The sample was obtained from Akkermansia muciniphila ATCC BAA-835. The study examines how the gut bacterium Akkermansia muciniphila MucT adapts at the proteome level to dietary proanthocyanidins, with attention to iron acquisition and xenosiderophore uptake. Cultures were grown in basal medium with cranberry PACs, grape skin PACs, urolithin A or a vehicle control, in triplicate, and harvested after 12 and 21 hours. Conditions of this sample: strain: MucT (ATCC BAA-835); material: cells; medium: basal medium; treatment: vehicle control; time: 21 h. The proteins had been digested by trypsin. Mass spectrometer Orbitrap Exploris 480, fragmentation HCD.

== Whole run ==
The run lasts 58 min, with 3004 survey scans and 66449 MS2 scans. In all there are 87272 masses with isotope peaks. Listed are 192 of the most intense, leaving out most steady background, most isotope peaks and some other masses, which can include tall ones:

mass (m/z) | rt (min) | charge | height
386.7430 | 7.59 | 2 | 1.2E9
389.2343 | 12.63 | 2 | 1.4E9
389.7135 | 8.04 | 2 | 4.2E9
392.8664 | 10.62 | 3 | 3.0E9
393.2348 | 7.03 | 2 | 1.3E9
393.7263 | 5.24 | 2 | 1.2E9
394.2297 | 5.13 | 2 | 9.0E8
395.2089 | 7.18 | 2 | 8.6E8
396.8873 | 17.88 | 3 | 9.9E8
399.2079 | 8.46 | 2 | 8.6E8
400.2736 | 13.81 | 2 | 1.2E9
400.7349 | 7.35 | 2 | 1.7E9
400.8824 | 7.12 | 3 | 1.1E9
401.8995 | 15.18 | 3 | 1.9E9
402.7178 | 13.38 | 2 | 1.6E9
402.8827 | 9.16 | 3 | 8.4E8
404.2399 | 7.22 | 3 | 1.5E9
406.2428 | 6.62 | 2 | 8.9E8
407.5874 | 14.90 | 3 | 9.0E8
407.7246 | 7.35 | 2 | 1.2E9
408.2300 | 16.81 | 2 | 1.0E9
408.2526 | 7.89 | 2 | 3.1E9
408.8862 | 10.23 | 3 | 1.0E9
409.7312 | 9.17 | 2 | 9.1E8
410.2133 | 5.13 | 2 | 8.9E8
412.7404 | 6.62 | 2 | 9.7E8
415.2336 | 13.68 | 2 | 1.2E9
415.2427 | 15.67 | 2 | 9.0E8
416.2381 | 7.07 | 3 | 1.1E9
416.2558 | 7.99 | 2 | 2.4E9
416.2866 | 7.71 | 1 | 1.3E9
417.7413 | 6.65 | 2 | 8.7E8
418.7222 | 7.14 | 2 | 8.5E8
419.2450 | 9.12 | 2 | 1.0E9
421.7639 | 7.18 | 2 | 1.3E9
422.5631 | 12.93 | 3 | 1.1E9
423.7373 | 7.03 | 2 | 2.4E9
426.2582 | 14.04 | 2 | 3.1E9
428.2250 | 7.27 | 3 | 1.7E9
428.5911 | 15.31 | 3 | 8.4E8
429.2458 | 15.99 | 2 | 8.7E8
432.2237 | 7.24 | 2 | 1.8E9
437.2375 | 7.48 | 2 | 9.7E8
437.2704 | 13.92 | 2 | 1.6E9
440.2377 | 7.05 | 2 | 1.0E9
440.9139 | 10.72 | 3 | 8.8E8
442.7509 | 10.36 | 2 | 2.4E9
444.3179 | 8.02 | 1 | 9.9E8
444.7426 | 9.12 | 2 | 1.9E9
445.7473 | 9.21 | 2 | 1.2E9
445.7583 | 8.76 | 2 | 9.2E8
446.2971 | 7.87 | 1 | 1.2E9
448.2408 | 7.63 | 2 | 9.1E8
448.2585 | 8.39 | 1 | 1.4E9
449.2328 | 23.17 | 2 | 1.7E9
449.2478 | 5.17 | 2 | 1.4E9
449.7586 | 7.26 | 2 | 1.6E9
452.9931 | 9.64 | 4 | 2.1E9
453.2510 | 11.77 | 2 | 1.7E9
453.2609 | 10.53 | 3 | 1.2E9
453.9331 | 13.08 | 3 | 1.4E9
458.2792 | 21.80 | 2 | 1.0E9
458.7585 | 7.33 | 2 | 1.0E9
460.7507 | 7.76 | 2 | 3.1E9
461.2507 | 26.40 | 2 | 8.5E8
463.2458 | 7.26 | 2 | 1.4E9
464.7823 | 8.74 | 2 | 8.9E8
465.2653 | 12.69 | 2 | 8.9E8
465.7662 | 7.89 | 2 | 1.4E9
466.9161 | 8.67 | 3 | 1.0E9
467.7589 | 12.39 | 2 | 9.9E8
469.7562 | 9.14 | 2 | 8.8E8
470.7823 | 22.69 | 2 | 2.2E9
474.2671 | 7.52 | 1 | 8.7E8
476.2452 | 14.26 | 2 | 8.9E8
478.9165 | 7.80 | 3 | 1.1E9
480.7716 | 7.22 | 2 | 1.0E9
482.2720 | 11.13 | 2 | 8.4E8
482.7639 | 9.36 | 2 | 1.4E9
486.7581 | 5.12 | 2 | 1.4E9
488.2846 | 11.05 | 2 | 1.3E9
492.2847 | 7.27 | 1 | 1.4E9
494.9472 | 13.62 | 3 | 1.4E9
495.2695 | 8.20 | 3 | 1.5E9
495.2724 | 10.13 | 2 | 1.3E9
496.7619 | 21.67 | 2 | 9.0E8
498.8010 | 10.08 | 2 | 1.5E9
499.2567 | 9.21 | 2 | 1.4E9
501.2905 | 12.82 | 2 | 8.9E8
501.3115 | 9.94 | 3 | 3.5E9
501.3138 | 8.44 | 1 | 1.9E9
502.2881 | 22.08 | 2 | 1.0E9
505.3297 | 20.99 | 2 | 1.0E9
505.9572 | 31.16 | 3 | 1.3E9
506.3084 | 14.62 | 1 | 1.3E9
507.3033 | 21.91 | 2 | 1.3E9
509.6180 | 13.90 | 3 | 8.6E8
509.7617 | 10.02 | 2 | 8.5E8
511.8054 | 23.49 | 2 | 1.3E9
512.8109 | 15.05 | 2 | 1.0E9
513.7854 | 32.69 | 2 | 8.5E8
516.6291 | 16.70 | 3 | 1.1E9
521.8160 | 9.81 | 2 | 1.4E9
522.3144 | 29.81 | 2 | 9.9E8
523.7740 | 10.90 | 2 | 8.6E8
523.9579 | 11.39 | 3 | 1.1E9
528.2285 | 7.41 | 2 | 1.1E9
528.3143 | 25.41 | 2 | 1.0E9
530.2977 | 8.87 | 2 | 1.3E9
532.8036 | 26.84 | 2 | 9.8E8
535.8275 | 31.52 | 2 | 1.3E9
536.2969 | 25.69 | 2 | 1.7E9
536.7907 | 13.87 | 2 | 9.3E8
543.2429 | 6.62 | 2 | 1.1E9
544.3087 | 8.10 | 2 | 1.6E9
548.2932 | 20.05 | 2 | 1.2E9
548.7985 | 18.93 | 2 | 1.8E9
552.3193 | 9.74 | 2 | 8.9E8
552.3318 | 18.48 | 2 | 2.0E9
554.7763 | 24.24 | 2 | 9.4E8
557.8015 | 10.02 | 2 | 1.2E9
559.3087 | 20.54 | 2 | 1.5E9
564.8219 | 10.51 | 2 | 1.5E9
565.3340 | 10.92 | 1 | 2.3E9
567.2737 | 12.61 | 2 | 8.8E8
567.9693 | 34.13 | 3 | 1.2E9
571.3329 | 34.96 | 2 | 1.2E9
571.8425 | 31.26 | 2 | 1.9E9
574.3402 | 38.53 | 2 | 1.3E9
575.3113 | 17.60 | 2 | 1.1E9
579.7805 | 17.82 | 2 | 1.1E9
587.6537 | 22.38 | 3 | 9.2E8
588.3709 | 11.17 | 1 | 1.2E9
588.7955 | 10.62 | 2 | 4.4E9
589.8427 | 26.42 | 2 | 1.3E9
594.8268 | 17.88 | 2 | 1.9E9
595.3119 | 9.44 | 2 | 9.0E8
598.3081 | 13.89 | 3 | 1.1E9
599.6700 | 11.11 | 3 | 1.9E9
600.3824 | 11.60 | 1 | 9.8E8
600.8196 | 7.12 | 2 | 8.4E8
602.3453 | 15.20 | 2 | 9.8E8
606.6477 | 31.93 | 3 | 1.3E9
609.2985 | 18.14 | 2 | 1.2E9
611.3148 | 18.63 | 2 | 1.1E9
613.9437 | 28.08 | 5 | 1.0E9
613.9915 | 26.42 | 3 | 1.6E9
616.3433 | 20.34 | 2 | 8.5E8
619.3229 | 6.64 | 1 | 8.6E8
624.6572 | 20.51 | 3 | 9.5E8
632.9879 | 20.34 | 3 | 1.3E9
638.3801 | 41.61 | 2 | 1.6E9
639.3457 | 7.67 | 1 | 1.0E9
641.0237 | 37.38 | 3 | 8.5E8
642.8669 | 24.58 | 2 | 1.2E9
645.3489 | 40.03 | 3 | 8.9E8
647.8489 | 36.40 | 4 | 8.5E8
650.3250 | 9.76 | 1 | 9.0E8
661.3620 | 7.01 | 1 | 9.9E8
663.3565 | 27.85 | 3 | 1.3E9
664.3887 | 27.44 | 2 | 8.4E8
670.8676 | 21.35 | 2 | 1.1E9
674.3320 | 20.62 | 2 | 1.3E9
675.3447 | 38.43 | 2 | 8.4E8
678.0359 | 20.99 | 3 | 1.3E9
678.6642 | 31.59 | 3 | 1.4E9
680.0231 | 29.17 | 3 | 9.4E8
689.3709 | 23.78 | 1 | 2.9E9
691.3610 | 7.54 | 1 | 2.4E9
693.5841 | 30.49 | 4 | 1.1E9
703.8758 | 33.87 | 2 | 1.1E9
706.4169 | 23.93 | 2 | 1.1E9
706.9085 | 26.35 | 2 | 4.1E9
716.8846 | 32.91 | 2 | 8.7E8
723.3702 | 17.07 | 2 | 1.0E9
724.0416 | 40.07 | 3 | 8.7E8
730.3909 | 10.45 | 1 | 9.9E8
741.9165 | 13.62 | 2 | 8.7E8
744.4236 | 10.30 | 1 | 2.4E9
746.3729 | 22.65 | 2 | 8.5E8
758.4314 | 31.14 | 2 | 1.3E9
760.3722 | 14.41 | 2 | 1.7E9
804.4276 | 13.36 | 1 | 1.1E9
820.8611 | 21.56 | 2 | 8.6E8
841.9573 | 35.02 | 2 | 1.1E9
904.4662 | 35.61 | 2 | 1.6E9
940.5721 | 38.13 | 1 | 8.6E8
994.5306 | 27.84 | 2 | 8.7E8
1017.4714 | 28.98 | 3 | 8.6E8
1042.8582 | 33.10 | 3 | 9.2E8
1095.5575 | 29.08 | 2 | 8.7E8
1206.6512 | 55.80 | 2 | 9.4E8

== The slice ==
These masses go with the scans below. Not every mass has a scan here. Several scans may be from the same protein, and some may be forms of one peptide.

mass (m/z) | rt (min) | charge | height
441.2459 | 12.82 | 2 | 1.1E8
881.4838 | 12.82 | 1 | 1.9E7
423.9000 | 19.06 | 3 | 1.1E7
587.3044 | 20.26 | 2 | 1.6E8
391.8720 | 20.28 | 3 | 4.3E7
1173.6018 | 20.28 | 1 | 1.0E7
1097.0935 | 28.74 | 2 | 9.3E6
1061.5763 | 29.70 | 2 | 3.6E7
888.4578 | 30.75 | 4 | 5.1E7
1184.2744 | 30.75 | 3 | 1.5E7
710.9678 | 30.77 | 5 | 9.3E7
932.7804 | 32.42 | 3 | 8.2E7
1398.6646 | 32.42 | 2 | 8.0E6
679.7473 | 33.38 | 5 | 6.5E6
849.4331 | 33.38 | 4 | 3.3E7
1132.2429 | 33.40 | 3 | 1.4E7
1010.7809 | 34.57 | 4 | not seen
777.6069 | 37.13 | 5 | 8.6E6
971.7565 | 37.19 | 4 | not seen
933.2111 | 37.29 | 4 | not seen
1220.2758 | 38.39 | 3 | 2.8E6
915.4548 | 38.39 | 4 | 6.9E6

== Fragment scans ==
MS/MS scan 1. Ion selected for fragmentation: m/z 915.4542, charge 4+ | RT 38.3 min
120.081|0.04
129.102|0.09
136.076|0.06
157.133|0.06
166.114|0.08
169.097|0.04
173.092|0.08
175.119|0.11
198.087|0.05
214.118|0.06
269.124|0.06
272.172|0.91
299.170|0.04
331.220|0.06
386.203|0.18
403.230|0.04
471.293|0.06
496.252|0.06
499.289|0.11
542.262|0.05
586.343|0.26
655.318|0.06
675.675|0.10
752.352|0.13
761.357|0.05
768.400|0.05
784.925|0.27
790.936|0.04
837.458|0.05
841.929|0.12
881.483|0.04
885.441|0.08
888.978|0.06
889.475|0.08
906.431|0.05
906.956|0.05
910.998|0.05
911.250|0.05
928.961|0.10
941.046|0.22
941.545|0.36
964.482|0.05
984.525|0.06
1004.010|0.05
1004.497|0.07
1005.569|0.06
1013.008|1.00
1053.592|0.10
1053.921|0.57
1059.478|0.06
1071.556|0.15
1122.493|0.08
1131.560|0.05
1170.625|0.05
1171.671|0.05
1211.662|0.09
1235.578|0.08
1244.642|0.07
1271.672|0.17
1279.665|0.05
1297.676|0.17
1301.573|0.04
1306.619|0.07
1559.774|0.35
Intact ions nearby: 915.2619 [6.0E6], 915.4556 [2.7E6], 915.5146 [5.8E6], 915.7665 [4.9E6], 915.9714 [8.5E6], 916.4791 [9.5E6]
Call: ALGYMEKPCEIAQSIPASSPEDFNAKLLHDLDR
Confidence: probable, 90%
Interpreted peaks: 120.08 immonium F | 136.08 immonium Y | 157.13 a2 | 175.12 y1 | 386.20 y3-NH3 | 403.23 y3 | 655.32 y5 | 675.68 y18(3+) | 752.35 b14-H2O(2+) | 761.36 b14(2+) | 768.40 y6 | 841.93 y14(2+) | 881.48 y7 | 885.44 y15(2+) | 928.96 y16(2+) | 964.48 y17(2+) | 1004.01 y18-H2O(2+) | 1004.50 y18-NH3(2+) | 1013.01 y18(2+) | 1122.49 b10 | 1235.58 b11 | 1306.62 b12
Probable second peptide in the scan: FDPTVTVSFHLTVDPR [z=2] - 272.17 y2 | 837.46 y7 | 984.53 y8 | 1071.56 y9 | 1170.63 y10 | 1271.67 y11 | 1559.77 b14

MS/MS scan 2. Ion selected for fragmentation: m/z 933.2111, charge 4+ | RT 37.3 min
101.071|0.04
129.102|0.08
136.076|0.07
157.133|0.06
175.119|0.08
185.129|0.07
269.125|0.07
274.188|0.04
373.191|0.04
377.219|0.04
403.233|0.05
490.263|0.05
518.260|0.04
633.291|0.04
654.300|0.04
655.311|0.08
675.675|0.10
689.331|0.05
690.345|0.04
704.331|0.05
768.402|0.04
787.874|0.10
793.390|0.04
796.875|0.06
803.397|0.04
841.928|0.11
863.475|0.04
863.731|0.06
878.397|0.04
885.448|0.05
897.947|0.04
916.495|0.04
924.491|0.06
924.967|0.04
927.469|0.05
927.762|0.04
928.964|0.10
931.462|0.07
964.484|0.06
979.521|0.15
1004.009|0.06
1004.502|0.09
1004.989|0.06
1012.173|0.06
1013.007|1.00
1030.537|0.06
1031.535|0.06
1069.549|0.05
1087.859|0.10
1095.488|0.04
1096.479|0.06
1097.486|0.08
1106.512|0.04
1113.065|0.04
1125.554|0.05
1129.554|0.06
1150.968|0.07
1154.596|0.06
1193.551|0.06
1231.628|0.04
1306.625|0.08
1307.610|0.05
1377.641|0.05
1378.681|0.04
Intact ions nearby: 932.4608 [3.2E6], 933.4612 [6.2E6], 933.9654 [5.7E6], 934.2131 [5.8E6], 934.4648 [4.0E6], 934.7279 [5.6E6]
Relative to scan 1, this peptide measures about 71.03 Da heavier. Shared peaks include scan 1's y5, y6, y14(2+), y15(2+), y16(2+), y17(2+), y18(2+) and y18(3+). Shifted by that mass, divided by the ion's charge: that scan's b11 to 1306.63, b12 to 1377.64, b14(2+) to 796.88.
Call: ALGYMEKPC[+71.0371]EIAQSIPASSPEDFNAKLLHDLDR
Confidence: likely, 70%
Interpreted peaks: 101.07 immonium Q | 136.08 immonium Y | 157.13 a2 | 175.12 y1 | 185.13 b2 | 403.23 y3 | 518.26 y4 | 655.31 y5 | 675.68 y18(3+) | 689.33 b12(2+) | 768.40 y6 | 787.87 b14-H2O(2+) | 793.39 b7 | 796.88 b14(2+) | 841.93 y14(2+) | 863.48 y7-H2O | 885.45 y15(2+) | 928.96 y16(2+) | 964.48 y17(2+) | 1004.01 y18-H2O(2+) | 1004.50 y18-NH3(2+) | 1013.01 y18(2+) | 1069.55 y19(2+) | 1113.07 y20(2+) | 1193.55 b10 | 1306.63 b11 | 1377.64 b12

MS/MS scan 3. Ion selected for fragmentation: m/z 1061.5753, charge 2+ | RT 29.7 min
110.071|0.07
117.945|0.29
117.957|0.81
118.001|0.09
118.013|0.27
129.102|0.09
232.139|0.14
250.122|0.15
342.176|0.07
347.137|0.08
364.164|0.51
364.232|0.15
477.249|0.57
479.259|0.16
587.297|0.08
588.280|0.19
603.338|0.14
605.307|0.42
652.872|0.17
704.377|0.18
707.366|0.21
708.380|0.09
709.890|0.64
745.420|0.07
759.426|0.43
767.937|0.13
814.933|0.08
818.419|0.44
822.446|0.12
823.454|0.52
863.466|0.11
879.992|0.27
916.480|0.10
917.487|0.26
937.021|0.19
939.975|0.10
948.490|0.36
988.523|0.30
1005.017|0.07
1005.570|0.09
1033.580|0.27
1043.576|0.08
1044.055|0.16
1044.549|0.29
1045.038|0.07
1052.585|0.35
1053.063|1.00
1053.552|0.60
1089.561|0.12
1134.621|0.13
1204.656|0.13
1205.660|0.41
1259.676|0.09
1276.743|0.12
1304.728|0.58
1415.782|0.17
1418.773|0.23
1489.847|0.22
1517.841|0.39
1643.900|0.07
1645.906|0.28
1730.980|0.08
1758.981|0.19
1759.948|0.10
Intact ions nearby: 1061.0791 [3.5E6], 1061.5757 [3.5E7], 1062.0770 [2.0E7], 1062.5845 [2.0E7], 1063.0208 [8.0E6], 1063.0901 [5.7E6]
Call: LLHDLDRGLTAVNVQLNCK
Confidence: confident, 99%
Interpreted peaks: 110.07 immonium H | 129.10 y1-H2O | 250.12 y2 | 342.18 int(NVQ) | 347.14 y3-NH3 | 364.16 y3 | 364.23 b3 | 477.25 y4 | 479.26 b4 | 588.28 y5-NH3 | 603.34 b11(2+) | 605.31 y5 | 652.87 b12(2+) | 704.38 y6 | 707.37 b6 | 709.89 b13(2+) | 759.43 b14(2+) | 814.93 b15-NH3(2+) | 818.42 y7 | 822.45 y15(2+) | 823.45 b15(2+) | 863.47 b7 | 879.99 b16(2+) | 917.49 y8 | 937.02 b17(2+) | 939.98 y17-NH3(2+) | 948.49 y17(2+) | 988.52 y9 | 1033.58 b9 | 1053.06 precursor-NH3(2+) | 1089.56 y10 | 1134.62 b10 | 1205.66 b11 | 1259.68 y12 | 1276.74 a12 | 1304.73 b12 | 1415.78 y13 | 1418.77 b13 | 1489.85 a14 | 1517.84 b14 | 1643.90 y15 | 1645.91 b15 | 1730.98 a16 | 1758.98 b16

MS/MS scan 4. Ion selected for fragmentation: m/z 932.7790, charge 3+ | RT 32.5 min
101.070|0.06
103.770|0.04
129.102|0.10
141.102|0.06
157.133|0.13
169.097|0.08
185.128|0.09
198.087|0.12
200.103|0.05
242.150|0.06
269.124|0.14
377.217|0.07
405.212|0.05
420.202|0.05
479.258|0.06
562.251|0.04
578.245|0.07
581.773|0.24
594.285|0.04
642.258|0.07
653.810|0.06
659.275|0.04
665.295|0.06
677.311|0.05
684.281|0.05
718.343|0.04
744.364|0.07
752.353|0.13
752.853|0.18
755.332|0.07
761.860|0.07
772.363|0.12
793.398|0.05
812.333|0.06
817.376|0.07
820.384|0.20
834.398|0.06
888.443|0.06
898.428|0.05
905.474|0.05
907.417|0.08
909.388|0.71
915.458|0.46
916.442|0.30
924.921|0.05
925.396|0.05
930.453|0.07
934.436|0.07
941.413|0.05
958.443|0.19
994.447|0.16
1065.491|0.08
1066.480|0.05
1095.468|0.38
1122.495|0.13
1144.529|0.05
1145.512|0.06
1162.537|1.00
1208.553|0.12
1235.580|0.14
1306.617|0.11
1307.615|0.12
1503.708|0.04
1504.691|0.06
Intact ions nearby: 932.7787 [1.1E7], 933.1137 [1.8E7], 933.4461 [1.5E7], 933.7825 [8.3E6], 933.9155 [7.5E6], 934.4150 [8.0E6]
Relative to scan 1, this peptide measures about 862.47 Da lighter. The peaks in common include that scan's b10, b11 and b12. Shifted by that mass, divided by the ion's charge: that scan's y18(2+) to 581.77 (y11(2+) here).
Call: ALGYMEKPCEIAQSIPASSPEDFNAK
Confidence: confident, 99%
Interpreted peaks: 101.07 immonium Q | 129.10 y1-H2O | 141.10 int(PA-CO) | 157.13 a2 | 169.10 int(PA) | 185.13 b2 | 200.10 int(AQ) | 242.15 b3 | 377.22 a4 | 405.21 b4 | 479.26 y4 | 581.77 y11(2+) | 594.29 y5 | 653.81 b12(2+) | 665.30 b6 | 752.35 b14-H2O(2+) | 752.85 b14-H2O(2+) iso1 | 793.40 b7 | 820.38 y7 | 907.42 y8 | 994.45 y9 | 1065.49 y10 | 1122.50 b10 | 1144.53 y11-H2O | 1145.51 y11-NH3 | 1162.54 y11 | 1235.58 b11 | 1306.62 b12 | 1307.62 b12 iso1 | 1503.71 b14-H2O | 1504.69 b14-NH3

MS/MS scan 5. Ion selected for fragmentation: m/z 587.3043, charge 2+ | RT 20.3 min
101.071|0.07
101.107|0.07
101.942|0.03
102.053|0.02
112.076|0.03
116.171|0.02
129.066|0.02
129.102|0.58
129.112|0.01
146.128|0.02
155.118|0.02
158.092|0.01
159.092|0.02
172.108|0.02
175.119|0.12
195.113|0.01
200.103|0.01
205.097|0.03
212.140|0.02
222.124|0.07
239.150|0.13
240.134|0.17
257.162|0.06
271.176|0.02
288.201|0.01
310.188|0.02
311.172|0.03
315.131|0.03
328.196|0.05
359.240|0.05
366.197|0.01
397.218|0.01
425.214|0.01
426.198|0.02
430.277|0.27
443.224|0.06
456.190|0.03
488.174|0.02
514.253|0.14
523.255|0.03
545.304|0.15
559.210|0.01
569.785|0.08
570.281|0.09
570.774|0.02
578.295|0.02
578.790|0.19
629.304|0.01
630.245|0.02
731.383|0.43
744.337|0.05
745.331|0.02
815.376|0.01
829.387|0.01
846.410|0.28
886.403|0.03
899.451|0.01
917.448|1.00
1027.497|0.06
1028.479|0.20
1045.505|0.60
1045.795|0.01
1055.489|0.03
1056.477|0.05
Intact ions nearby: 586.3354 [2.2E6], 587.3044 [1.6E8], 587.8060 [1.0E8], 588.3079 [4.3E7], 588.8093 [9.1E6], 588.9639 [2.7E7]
Call: KQADWDAALR
Confidence: confident, 99%
Interpreted peaks: 101.07 immonium Q | 101.11 a1 | 129.11 immonium R | 158.09 y1-NH3 | 159.09 immonium W | 172.11 int(QA-CO) | 175.12 y1 | 200.10 int(QA) | 239.15 b2-H2O | 240.13 b2-NH3 | 257.16 b2 | 271.18 y2-NH3 | 288.20 y2 | 310.19 b3-H2O | 311.17 b3-NH3 | 315.13 int(QAD) | 328.20 b3 | 359.24 y3 | 366.20 y6(2+) | 425.21 b4-H2O | 426.20 b4-NH3 | 430.28 y4 | 443.22 b4 | 488.17 int(ADWD) | 514.25 y9-H2O(2+) | 523.26 y9(2+) | 545.30 y5 | 578.30 precursor-H2O(2+) | 578.79 precursor-NH3(2+) | 629.30 b5 | 731.38 y6 | 744.34 b6 | 815.38 b7 | 829.39 y7-NH3 | 846.41 y7 | 886.40 b8 | 917.45 y8 | 1027.50 y9-H2O | 1028.48 y9-NH3 | 1045.51 y9

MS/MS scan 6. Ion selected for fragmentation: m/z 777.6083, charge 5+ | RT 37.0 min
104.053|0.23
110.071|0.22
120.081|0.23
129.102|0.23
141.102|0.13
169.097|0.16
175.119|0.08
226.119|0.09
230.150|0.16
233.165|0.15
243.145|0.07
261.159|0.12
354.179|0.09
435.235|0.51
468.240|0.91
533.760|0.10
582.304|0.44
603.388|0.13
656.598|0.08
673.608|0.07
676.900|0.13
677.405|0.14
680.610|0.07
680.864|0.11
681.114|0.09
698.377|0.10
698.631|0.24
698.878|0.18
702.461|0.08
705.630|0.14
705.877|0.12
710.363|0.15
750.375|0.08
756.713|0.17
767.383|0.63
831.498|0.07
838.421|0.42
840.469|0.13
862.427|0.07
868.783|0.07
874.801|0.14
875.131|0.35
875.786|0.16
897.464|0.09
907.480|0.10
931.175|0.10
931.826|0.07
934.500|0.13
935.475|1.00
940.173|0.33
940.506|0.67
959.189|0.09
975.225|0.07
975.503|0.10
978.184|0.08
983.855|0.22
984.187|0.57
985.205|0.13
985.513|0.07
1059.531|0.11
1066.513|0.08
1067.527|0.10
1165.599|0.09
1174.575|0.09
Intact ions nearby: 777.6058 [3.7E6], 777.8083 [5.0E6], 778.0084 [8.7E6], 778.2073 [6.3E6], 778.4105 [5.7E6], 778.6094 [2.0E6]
Call: LFTKLVEGITLHPIYNKWDEHSPVMPAGQFPYR
Confidence: probable, 90%
Interpreted peaks: 104.05 immonium M | 110.07 immonium H | 120.08 immonium F | 141.10 int(PA-CO) | 169.10 int(PA) | 175.12 y1 | 226.12 int(PAG) | 230.15 int(TK) | 233.17 a2 | 243.15 int(NK) | 261.16 b2 | 354.18 int(PAGQ) | 435.24 y3 | 468.24 y8(2+) | 533.76 y9(2+) | 582.30 y4 | 603.39 b5 | 676.90 b12(2+) | 677.41 b12(2+) iso1 | 702.46 b6 | 710.36 y5 | 767.38 y6 | 831.50 b7 | 838.42 y7 | 874.80 b22(3+) | 875.13 b22(3+) iso1 | 935.48 y8 | 940.17 b24(3+) | 940.51 b24(3+) iso1 | 983.86 b25(3+) | 984.19 b25(3+) iso1 | 1066.51 y9

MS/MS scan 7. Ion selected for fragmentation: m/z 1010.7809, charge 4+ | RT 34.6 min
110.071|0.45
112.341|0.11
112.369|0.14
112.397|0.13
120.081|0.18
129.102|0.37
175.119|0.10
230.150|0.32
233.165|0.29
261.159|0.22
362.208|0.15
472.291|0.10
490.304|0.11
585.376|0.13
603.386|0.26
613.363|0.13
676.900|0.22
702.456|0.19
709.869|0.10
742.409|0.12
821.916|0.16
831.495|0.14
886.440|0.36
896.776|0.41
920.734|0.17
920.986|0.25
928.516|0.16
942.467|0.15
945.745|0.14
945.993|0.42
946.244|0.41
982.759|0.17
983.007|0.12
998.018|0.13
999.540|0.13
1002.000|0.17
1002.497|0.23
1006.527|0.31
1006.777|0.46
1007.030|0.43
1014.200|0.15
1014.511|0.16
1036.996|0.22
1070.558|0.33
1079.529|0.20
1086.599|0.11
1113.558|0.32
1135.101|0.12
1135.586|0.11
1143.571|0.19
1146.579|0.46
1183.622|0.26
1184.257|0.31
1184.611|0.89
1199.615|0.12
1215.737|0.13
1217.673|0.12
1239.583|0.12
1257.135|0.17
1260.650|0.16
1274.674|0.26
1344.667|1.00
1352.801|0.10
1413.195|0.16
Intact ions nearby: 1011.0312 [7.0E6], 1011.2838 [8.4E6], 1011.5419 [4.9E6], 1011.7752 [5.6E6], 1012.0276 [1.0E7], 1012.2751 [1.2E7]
Relative to scan 6, this peptide measures about 156.09 Da heavier. The peaks in common include that scan's b2, b5, b6, b7, b12(2+) and y1.
Call: LFTKLVEGITLHPIYNKWDEHSPVMPAGQFPYRR
Confidence: probable, 90%
Interpreted peaks: 110.07 immonium H | 120.08 immonium F | 175.12 y1 | 230.15 int(TK) | 233.17 a2 | 261.16 b2 | 362.21 b3 | 472.29 b4-H2O | 490.30 b4 | 585.38 b5-H2O | 603.39 b5 | 676.90 b12(2+) | 702.46 b6 | 709.87 y12(2+) | 821.92 y14(2+) | 831.50 b7 | 886.44 y15(2+) | 896.78 y22(3+) | 942.47 y23(3+) | 945.75 y32(4+) | 945.99 y32(4+) iso1 | 946.24 y32(4+) iso2 | 1006.53 precursor-NH3(4+) | 1006.78 precursor-NH3(4+) iso1 | 1007.03 precursor-NH3(4+) iso2 | 1037.00 y17(2+) | 1070.56 y27(3+) | 1113.56 y28(3+) | 1146.58 y29(3+) | 1184.26 y30(3+) | 1215.74 b11 | 1239.58 y20(2+) | 1260.65 y32(3+) | 1344.67 y22(2+) | 1352.80 b12 | 1413.20 y23(2+)

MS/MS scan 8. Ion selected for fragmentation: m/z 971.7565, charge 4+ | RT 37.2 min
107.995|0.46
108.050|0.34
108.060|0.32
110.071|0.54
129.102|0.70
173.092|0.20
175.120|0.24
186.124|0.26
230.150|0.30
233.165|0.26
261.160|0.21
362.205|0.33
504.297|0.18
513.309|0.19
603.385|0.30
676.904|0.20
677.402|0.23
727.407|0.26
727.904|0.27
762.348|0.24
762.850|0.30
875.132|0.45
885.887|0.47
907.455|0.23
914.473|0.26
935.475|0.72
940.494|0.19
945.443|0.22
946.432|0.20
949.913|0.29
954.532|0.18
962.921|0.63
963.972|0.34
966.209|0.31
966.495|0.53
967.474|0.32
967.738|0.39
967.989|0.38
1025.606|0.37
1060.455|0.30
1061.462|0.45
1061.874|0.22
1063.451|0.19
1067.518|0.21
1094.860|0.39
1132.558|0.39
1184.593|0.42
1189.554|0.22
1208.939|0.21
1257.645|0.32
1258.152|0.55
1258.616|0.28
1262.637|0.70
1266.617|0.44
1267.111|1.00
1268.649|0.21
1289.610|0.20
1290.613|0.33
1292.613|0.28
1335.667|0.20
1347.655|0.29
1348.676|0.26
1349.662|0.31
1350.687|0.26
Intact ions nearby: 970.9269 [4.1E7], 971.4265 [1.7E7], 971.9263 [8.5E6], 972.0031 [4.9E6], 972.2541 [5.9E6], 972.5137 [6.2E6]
Same neutral mass as scan 6, in a different charge state and at about the same time. Shared peaks include scan 6's b2, b5, b12(2+), y1 and y8.
Call: LFTKLVEGITLHPIYNKWDEHSPVMPAGQFPYR
Confidence: probable, 90%
Interpreted peaks: 110.07 immonium H | 175.12 y1 | 233.17 a2 | 261.16 b2 | 362.21 b3 | 603.39 b5 | 676.90 b12(2+) | 677.40 b12(2+) iso1 | 935.48 y8 | 1257.65 y32(3+) | 1262.64 y11 | 1266.62 y21(2+) | 1267.11 y21(2+) iso1 | 1349.66 y12

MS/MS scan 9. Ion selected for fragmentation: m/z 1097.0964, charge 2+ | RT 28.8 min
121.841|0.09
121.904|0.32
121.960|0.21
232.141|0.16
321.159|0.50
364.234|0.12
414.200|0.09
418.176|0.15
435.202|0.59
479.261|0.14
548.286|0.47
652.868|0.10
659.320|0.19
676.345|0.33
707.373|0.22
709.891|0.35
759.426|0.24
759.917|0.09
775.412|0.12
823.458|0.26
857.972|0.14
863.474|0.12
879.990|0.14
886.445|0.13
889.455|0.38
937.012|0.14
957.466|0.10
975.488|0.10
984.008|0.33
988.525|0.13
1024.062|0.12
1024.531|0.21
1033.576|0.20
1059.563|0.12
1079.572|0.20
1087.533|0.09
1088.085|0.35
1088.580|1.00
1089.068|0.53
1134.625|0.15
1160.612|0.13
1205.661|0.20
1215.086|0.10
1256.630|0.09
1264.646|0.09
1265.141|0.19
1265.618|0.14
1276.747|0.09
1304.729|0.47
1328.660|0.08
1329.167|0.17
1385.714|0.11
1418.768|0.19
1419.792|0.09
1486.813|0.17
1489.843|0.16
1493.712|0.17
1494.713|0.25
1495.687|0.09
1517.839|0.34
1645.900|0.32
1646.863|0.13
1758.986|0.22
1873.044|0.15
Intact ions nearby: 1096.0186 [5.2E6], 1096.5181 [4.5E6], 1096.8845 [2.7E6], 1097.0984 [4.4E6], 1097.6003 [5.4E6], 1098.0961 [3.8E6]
Against scan 3, this peptide measures about 71.04 Da heavier. Recurring here: that scan's b13(2+), b14, b14(2+), b15, b15(2+), b16, b16(2+) and b17(2+). Moved by the same mass: scan 3's y2 to 321.16, y3 to 435.20, y4 to 548.29, y5 to 676.35, y6 to 775.41.
Call: LLHDLDRGLTAVNVQLNC[+71.0371]K
Confidence: likely, 75%
Interpreted peaks: 321.16 y2 | 364.23 b3 | 418.18 y3-NH3 | 435.20 y3 | 479.26 b4 | 548.29 y4 | 652.87 b12(2+) | 659.32 y5-NH3 | 676.35 y5 | 707.37 b6 | 709.89 b13(2+) | 759.43 b14(2+) | 775.41 y6 | 823.46 b15(2+) | 857.97 y15(2+) | 863.47 b7 | 879.99 b16(2+) | 889.46 y7 | 937.01 b17(2+) | 975.49 y17-NH3(2+) | 984.01 y17(2+) | 988.53 y8 | 1033.58 b9 | 1059.56 y9 | 1088.09 precursor-H2O(2+) | 1088.58 precursor-NH3(2+) | 1134.63 b10 | 1160.61 y10 | 1205.66 b11 | 1304.73 b12 | 1418.77 b13 | 1486.81 y13 | 1489.84 a14 | 1517.84 b14 | 1645.90 b15 | 1758.99 b16 | 1873.04 b17

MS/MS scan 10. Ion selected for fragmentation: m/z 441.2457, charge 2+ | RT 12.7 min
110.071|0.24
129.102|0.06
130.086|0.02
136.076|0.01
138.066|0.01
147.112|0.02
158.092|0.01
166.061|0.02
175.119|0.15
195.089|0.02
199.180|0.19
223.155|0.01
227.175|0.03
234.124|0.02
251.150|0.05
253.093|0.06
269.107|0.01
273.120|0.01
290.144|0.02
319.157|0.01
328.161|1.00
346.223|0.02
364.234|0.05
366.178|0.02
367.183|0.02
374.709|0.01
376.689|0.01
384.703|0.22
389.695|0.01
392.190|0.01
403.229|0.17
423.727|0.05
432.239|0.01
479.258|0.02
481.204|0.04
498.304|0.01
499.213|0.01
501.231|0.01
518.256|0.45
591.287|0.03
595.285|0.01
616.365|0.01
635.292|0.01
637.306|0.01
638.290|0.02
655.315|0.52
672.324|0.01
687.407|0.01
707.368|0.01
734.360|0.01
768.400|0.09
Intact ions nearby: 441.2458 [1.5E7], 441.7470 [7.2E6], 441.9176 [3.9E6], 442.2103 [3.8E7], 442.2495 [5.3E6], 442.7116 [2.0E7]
Compared with scan 3, this peptide measures about 1240.66 Da lighter. The peaks in common include that scan's b3, b4 and b6. Shifted by that mass, divided by the ion's charge: scan 3's y13 to 175.12 (y1 here), y17(2+) to 328.16 (y5(2+) here).
Call: LLHDLDR
Confidence: confident, 99%
Interpreted peaks: 110.07 immonium H | 158.09 y1-NH3 | 175.12 y1 | 199.18 a2 | 223.16 int(LH-CO) | 227.18 b2 | 251.15 int(LH) | 253.09 int(HD) | 273.12 y2-NH3 | 290.14 y2 | 319.16 y5-H2O(2+) | 328.16 y5(2+) | 346.22 b3-H2O | 364.23 b3 | 366.18 int(LHD) | 384.70 y6(2+) | 403.23 y3 | 432.24 precursor-H2O(2+) | 479.26 b4 | 481.20 int(HDLD) | 501.23 y4-NH3 | 518.26 y4 | 637.31 y5-H2O | 638.29 y5-NH3 | 655.32 y5 | 707.37 b6 | 768.40 y6

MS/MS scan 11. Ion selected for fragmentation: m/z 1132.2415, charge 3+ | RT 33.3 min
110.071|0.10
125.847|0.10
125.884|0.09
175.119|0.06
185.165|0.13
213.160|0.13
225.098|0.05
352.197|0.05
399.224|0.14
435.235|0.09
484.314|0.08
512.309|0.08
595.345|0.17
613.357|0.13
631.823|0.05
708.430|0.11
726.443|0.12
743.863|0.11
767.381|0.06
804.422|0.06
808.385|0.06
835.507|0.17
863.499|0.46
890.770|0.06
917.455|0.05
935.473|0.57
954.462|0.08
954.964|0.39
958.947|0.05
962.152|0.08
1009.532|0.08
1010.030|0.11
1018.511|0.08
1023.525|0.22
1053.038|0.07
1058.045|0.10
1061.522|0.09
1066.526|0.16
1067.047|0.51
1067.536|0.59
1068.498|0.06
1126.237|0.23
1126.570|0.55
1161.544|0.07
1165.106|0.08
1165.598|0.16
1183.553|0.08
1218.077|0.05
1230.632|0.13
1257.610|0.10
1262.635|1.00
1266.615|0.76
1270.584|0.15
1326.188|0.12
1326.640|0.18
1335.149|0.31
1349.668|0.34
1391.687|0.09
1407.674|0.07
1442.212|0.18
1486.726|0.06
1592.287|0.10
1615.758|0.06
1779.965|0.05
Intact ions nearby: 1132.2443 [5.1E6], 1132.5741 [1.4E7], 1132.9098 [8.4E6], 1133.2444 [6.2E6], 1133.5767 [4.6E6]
Against scan 8, this peptide measures about 489.29 Da lighter. The peaks in common include scan 8's y1, y8, y11, y12 and y21(2+).
Call: LVEGITLHPIYNKWDEHSPVMPAGQFPYR
Confidence: confident, 99%
Interpreted peaks: 110.07 immonium H | 175.12 y1 | 185.17 a2 | 213.16 b2 | 225.10 int(HS) | 352.20 int(TLH) | 399.22 b4 | 435.24 y3 | 484.31 a5 | 512.31 b5 | 595.35 b6-H2O | 613.36 b6 | 631.82 y11(2+) | 708.43 b7-H2O | 726.44 b7 | 743.86 y13(2+) | 767.38 y6 | 808.39 y14(2+) | 835.51 a8 | 863.50 b8 | 935.47 y8 | 958.95 y16(2+) | 1018.51 y26(3+) | 1023.53 b17(2+) | 1058.05 b18-H2O(2+) | 1061.52 y27(3+) | 1066.53 y9 | 1067.05 b18(2+) | 1126.24 precursor-H2O(3+) | 1126.57 precursor-NH3(3+) | 1161.54 y19(2+) | 1165.11 b20(2+) | 1165.60 y10 | 1218.08 y20(2+) | 1230.63 b21(2+) | 1257.61 y21-H2O(2+) | 1262.64 y11 | 1266.62 y21(2+) | 1326.64 y22-NH3(2+) | 1335.15 y22(2+) | 1349.67 y12 | 1391.69 y23(2+) | 1442.21 y24(2+) | 1486.73 y13 | 1615.76 y14 | 1779.97 b15

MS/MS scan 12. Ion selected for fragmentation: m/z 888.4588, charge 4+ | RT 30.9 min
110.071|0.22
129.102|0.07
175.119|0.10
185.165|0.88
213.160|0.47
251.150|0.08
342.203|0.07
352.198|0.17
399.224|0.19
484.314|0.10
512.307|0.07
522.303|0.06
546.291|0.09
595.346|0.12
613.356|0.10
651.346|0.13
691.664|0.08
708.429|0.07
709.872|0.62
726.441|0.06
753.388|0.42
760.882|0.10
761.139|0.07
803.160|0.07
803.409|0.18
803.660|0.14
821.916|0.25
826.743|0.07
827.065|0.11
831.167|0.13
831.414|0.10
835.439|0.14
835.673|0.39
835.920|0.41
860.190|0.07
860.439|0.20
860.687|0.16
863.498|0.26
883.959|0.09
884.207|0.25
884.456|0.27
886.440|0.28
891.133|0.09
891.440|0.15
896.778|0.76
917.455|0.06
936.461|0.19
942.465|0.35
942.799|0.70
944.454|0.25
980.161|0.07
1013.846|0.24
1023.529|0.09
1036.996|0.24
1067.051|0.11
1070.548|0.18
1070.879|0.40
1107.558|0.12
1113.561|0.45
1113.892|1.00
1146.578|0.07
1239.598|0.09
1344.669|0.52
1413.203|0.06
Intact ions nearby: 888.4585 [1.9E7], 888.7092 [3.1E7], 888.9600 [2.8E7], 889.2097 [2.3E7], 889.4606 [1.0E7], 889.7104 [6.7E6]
Against scan 11, the neutral mass is about 156.10 Da heavier. Shared peaks include that scan's b4, b5, b6, b7, b8, b17(2+), b18(2+) and y1. Shifted by that mass, divided by the ion's charge: scan 11's y11(2+) to 709.87 (y12(2+) here), y13(2+) to 821.92 (y14(2+) here), y14(2+) to 886.44 (y15(2+) here), y16(2+) to 1037.00 (y17(2+) here), y19(2+) to 1239.60 (y20(2+) here).
Call: LVEGITLHPIYNKWDEHSPVMPAGQFPYRR
Confidence: confident, 98%
Interpreted peaks: 110.07 immonium H | 175.12 y1 | 185.17 a2 | 213.16 b2 | 251.15 int(LH) | 342.20 b3 | 352.20 int(TLH) | 399.22 b4 | 484.31 a5 | 512.31 b5 | 546.29 y9(2+) | 595.35 b6-H2O | 613.36 b6 | 691.66 y17(3+) | 708.43 b7-H2O | 709.87 y12(2+) | 726.44 b7 | 753.39 y13(2+) | 803.16 y27(4+) | 803.41 y27(4+) iso1 | 803.66 y27(4+) iso2 | 821.92 y14(2+) | 826.74 y20(3+) | 860.19 y29(4+) | 860.44 y29(4+) iso1 | 860.69 y29(4+) iso2 | 863.50 b8 | 883.96 precursor-H2O(4+) | 884.21 precursor-NH3(4+) | 884.46 precursor-NH3(4+) iso1 | 886.44 y15(2+) | 896.78 y22(3+) | 942.47 y23(3+) | 942.80 y23(3+) iso1 | 980.16 y24(3+) | 1013.85 y25(3+) | 1023.53 b17(2+) | 1037.00 y17(2+) | 1067.05 b18(2+) | 1070.55 y27(3+) | 1070.88 y27(3+) iso1 | 1113.56 y28(3+) | 1113.89 y28(3+) iso1 | 1146.58 y29(3+) | 1239.60 y20(2+) | 1344.67 y22(2+) | 1413.20 y23(2+)

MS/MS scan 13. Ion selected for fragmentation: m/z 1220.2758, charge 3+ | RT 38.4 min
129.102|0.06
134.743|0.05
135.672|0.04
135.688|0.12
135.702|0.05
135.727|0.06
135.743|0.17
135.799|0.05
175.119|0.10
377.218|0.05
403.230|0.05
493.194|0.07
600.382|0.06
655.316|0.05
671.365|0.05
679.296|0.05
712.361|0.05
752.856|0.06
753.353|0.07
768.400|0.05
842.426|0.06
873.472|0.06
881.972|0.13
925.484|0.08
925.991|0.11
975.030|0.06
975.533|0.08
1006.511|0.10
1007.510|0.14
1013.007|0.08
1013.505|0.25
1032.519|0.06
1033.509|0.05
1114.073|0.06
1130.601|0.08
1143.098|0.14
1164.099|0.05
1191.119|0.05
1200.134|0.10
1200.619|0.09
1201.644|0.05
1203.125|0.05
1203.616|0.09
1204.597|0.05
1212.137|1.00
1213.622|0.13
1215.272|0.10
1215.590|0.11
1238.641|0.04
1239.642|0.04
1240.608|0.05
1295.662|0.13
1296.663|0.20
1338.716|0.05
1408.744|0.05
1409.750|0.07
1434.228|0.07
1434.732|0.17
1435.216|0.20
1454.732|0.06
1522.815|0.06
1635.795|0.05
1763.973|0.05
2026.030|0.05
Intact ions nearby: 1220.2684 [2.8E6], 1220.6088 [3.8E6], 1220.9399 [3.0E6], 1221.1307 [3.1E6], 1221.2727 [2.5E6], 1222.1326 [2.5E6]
The same neutral mass as scan 1, at another charge and at about the same time. The peaks in common include scan 1's y1, y3, y5, y6 and y18(2+).
Call: ALGYMEKPCEIAQSIPASSPEDFNAKLLHDLDR
Confidence: possible, 60%
Interpreted peaks: 175.12 y1 | 403.23 y3 | 655.32 y5 | 671.37 y11(2+) | 768.40 y6 | 1013.01 y18(2+) | 1203.62 y22-H2O(2+)

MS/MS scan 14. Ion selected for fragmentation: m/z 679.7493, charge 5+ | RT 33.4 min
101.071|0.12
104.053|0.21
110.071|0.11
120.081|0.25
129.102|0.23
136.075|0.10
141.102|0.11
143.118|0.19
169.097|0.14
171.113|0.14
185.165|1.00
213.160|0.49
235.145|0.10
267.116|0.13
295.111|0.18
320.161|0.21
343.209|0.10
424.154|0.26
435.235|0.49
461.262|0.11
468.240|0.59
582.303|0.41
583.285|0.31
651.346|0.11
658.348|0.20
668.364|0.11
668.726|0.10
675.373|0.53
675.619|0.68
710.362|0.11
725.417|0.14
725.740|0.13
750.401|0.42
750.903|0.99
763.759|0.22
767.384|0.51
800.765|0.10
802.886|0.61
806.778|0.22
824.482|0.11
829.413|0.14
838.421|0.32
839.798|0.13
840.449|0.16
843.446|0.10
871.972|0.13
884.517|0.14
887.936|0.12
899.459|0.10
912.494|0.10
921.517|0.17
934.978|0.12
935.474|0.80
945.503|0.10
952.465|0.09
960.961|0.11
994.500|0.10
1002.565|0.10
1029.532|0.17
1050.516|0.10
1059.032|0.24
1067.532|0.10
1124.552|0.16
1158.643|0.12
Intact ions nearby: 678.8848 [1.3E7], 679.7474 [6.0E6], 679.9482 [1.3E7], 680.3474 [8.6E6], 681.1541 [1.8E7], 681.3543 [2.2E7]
Call: LVEGITLHPIYNKWDEHSPVMPAGQFPYR
Confidence: possible, 45%
Next best: LVEGITLHPIYNKWDEHAPVM[+15.9949]PAGQFPYR, possible, 45%
More than one peptide fits the precursor and some of the fragments.
Interpreted peaks (top candidate): 101.07 immonium Q | 104.05 immonium M | 110.07 immonium H | 120.08 immonium F | 136.08 immonium Y | 185.17 a2 | 213.16 b2 | 435.24 y3 | 468.24 y8(2+) | 582.30 y4 | 710.36 y5 | 767.38 y6 | 838.42 y7 | 935.47 y8

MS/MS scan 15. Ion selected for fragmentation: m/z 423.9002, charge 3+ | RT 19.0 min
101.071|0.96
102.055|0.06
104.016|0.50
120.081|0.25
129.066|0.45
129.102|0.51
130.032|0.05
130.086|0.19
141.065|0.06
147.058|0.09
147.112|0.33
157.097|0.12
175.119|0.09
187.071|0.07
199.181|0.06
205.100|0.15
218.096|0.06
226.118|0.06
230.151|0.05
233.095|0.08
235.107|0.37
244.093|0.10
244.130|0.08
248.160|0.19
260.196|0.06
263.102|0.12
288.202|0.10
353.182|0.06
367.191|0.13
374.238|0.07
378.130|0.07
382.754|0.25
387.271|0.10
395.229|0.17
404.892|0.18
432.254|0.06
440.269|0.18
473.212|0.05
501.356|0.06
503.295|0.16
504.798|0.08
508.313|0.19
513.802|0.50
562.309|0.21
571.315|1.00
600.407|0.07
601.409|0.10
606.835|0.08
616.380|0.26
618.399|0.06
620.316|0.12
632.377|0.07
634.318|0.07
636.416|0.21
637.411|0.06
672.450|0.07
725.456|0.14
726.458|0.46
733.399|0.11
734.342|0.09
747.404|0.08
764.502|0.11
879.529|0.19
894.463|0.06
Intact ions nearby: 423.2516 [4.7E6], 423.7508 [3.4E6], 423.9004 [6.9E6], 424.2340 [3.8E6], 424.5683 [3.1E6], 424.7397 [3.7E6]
Call: GADFDKKLFTK
Confidence: confident, 99%
Interpreted peaks: 101.07 a2 | 120.08 immonium F | 129.07 b2 | 129.10 y1-H2O | 130.09 y1-NH3 | 147.11 y1 | 187.07 int(AD) | 230.15 y2-H2O | 235.11 int(DF-CO) | 244.09 b3 | 244.13 int(DK) | 248.16 y2 | 263.10 int(DF) | 374.24 y6-NH3(2+) | 378.13 int(DFD) | 382.75 y6(2+) | 395.23 y3 | 404.89 y10(3+) | 440.27 y7(2+) | 504.80 y8-H2O(2+) | 508.31 y4 | 513.80 y8(2+) | 562.31 y9-H2O(2+) | 571.32 y9(2+) | 606.84 y10(2+) | 618.40 y5-H2O | 764.50 y6 | 879.53 y7

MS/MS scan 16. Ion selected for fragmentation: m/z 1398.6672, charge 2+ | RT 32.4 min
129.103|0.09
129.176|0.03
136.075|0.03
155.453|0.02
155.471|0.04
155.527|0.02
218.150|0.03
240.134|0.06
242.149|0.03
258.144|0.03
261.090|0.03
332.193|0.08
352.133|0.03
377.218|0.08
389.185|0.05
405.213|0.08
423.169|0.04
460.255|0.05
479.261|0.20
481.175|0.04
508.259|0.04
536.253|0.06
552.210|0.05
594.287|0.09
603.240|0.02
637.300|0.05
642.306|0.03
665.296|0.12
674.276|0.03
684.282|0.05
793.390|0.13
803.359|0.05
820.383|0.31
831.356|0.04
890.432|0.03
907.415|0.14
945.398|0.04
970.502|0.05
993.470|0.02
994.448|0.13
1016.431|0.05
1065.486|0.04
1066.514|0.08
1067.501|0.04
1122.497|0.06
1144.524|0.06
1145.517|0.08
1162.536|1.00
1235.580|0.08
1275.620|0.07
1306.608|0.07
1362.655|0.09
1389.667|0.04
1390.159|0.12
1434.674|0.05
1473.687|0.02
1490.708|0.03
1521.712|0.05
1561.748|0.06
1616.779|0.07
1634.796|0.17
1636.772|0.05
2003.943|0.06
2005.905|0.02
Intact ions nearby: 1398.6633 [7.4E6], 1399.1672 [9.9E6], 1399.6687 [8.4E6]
Same neutral mass as scan 4, at another charge and at about the same time. The peaks in common include scan 4's b12, y4, y5, y7, y8, y9, y10 and y11.
Call: ALGYMEKPCEIAQSIPASSPEDFNAK
Confidence: confident, 99%
Interpreted peaks: 129.10 y1-H2O | 136.08 immonium Y | 218.15 y2 | 240.13 int(EK-H2O) | 242.15 b3 | 258.14 int(EK) | 261.09 int(ME) | 332.19 y3 | 352.13 int(GYM) | 377.22 a4 | 389.19 int(MEK) | 405.21 b4 | 479.26 y4 | 481.18 int(GYME) | 508.26 a5 | 536.25 b5 | 594.29 y5 | 603.24 int(PEDFN) | 637.30 a6 | 665.30 b6 | 674.28 int(PEDFNA) | 793.39 b7 | 803.36 y7-NH3 | 820.38 y7 | 907.42 y8 | 994.45 y9 | 1065.49 y10 | 1066.51 y20(2+) | 1122.50 b10 | 1144.52 y11-H2O | 1145.52 y11-NH3 | 1162.54 y11 | 1235.58 b11 | 1275.62 y12 | 1306.61 b12 | 1362.66 y13 | 1389.67 precursor-H2O(2+) | 1390.16 precursor-NH3(2+) | 1434.67 b13 | 1473.69 y14-NH3 | 1490.71 y14 | 1521.71 b14 | 1561.75 y15 | 1616.78 b15-H2O | 1634.80 b15 | 2003.94 y19

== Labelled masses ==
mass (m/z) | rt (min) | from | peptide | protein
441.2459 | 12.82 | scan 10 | LLHDLDR | Methylmalonyl-CoA mutase (B2UNS9)
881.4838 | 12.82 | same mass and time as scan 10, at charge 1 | LLHDLDR | Methylmalonyl-CoA mutase (B2UNS9)
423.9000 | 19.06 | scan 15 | GADFDKKLFTK | Methylmalonyl-CoA mutase (B2UNS9)
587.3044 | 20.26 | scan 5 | KQADWDAALR | Methylmalonyl-CoA mutase (B2UNS9)
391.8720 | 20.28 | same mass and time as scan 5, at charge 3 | KQADWDAALR | Methylmalonyl-CoA mutase (B2UNS9)
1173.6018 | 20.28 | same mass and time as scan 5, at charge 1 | KQADWDAALR | Methylmalonyl-CoA mutase (B2UNS9)
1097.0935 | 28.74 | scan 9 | LLHDLDRGLTAVNVQLNC[+71.0371]K (uncertain) | Methylmalonyl-CoA mutase (B2UNS9), if the peptide is right
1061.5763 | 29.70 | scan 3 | LLHDLDRGLTAVNVQLNCK | Methylmalonyl-CoA mutase (B2UNS9)
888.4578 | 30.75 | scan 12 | LVEGITLHPIYNKWDEHSPVMPAGQFPYRR | Methylmalonyl-CoA mutase (B2UNS9)
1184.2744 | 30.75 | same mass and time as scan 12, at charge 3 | LVEGITLHPIYNKWDEHSPVMPAGQFPYRR | Methylmalonyl-CoA mutase (B2UNS9)
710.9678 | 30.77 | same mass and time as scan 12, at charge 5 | LVEGITLHPIYNKWDEHSPVMPAGQFPYRR | Methylmalonyl-CoA mutase (B2UNS9)
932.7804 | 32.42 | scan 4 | ALGYMEKPCEIAQSIPASSPEDFNAK | Methylmalonyl-CoA mutase (B2UNS9)
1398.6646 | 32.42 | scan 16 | ALGYMEKPCEIAQSIPASSPEDFNAK | Methylmalonyl-CoA mutase (B2UNS9)
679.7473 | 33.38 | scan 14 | LVEGITLHPIYNKWDEHSPVMPAGQFPYR (only a guess) | Methylmalonyl-CoA mutase (B2UNS9), if the peptide is right
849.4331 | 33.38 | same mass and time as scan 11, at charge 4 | LVEGITLHPIYNKWDEHSPVMPAGQFPYR | Methylmalonyl-CoA mutase (B2UNS9)
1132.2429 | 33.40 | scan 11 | LVEGITLHPIYNKWDEHSPVMPAGQFPYR | Methylmalonyl-CoA mutase (B2UNS9)
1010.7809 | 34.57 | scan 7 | LFTKLVEGITLHPIYNKWDEHSPVMPAGQFPYRR | Methylmalonyl-CoA mutase (B2UNS9)
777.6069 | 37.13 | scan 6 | LFTKLVEGITLHPIYNKWDEHSPVMPAGQFPYR | Methylmalonyl-CoA mutase (B2UNS9)
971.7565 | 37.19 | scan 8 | LFTKLVEGITLHPIYNKWDEHSPVMPAGQFPYR | Methylmalonyl-CoA mutase (B2UNS9)
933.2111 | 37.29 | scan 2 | ALGYMEKPC[+71.0371]EIAQSIPASSPEDFNAKLLHDLDR (uncertain) | Methylmalonyl-CoA mutase (B2UNS9), if the peptide is right
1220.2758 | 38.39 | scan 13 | ALGYMEKPCEIAQSIPASSPEDFNAKLLHDLDR (uncertain) | Methylmalonyl-CoA mutase (B2UNS9), if the peptide is right
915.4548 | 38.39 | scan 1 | ALGYMEKPCEIAQSIPASSPEDFNAKLLHDLDR | Methylmalonyl-CoA mutase (B2UNS9)

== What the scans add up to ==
- Scans 1, 3, 4, 5, 6, 7, 8, 10, 11, 12, 15 and 16: 10 peptides of Methylmalonyl-CoA mutase (Amuc_1984, B2UNS9). These scans cover residues 35-75, 79-123 and 130-139 of its 684 residues. Scans 2, 9, 13 and 14 may belong here too.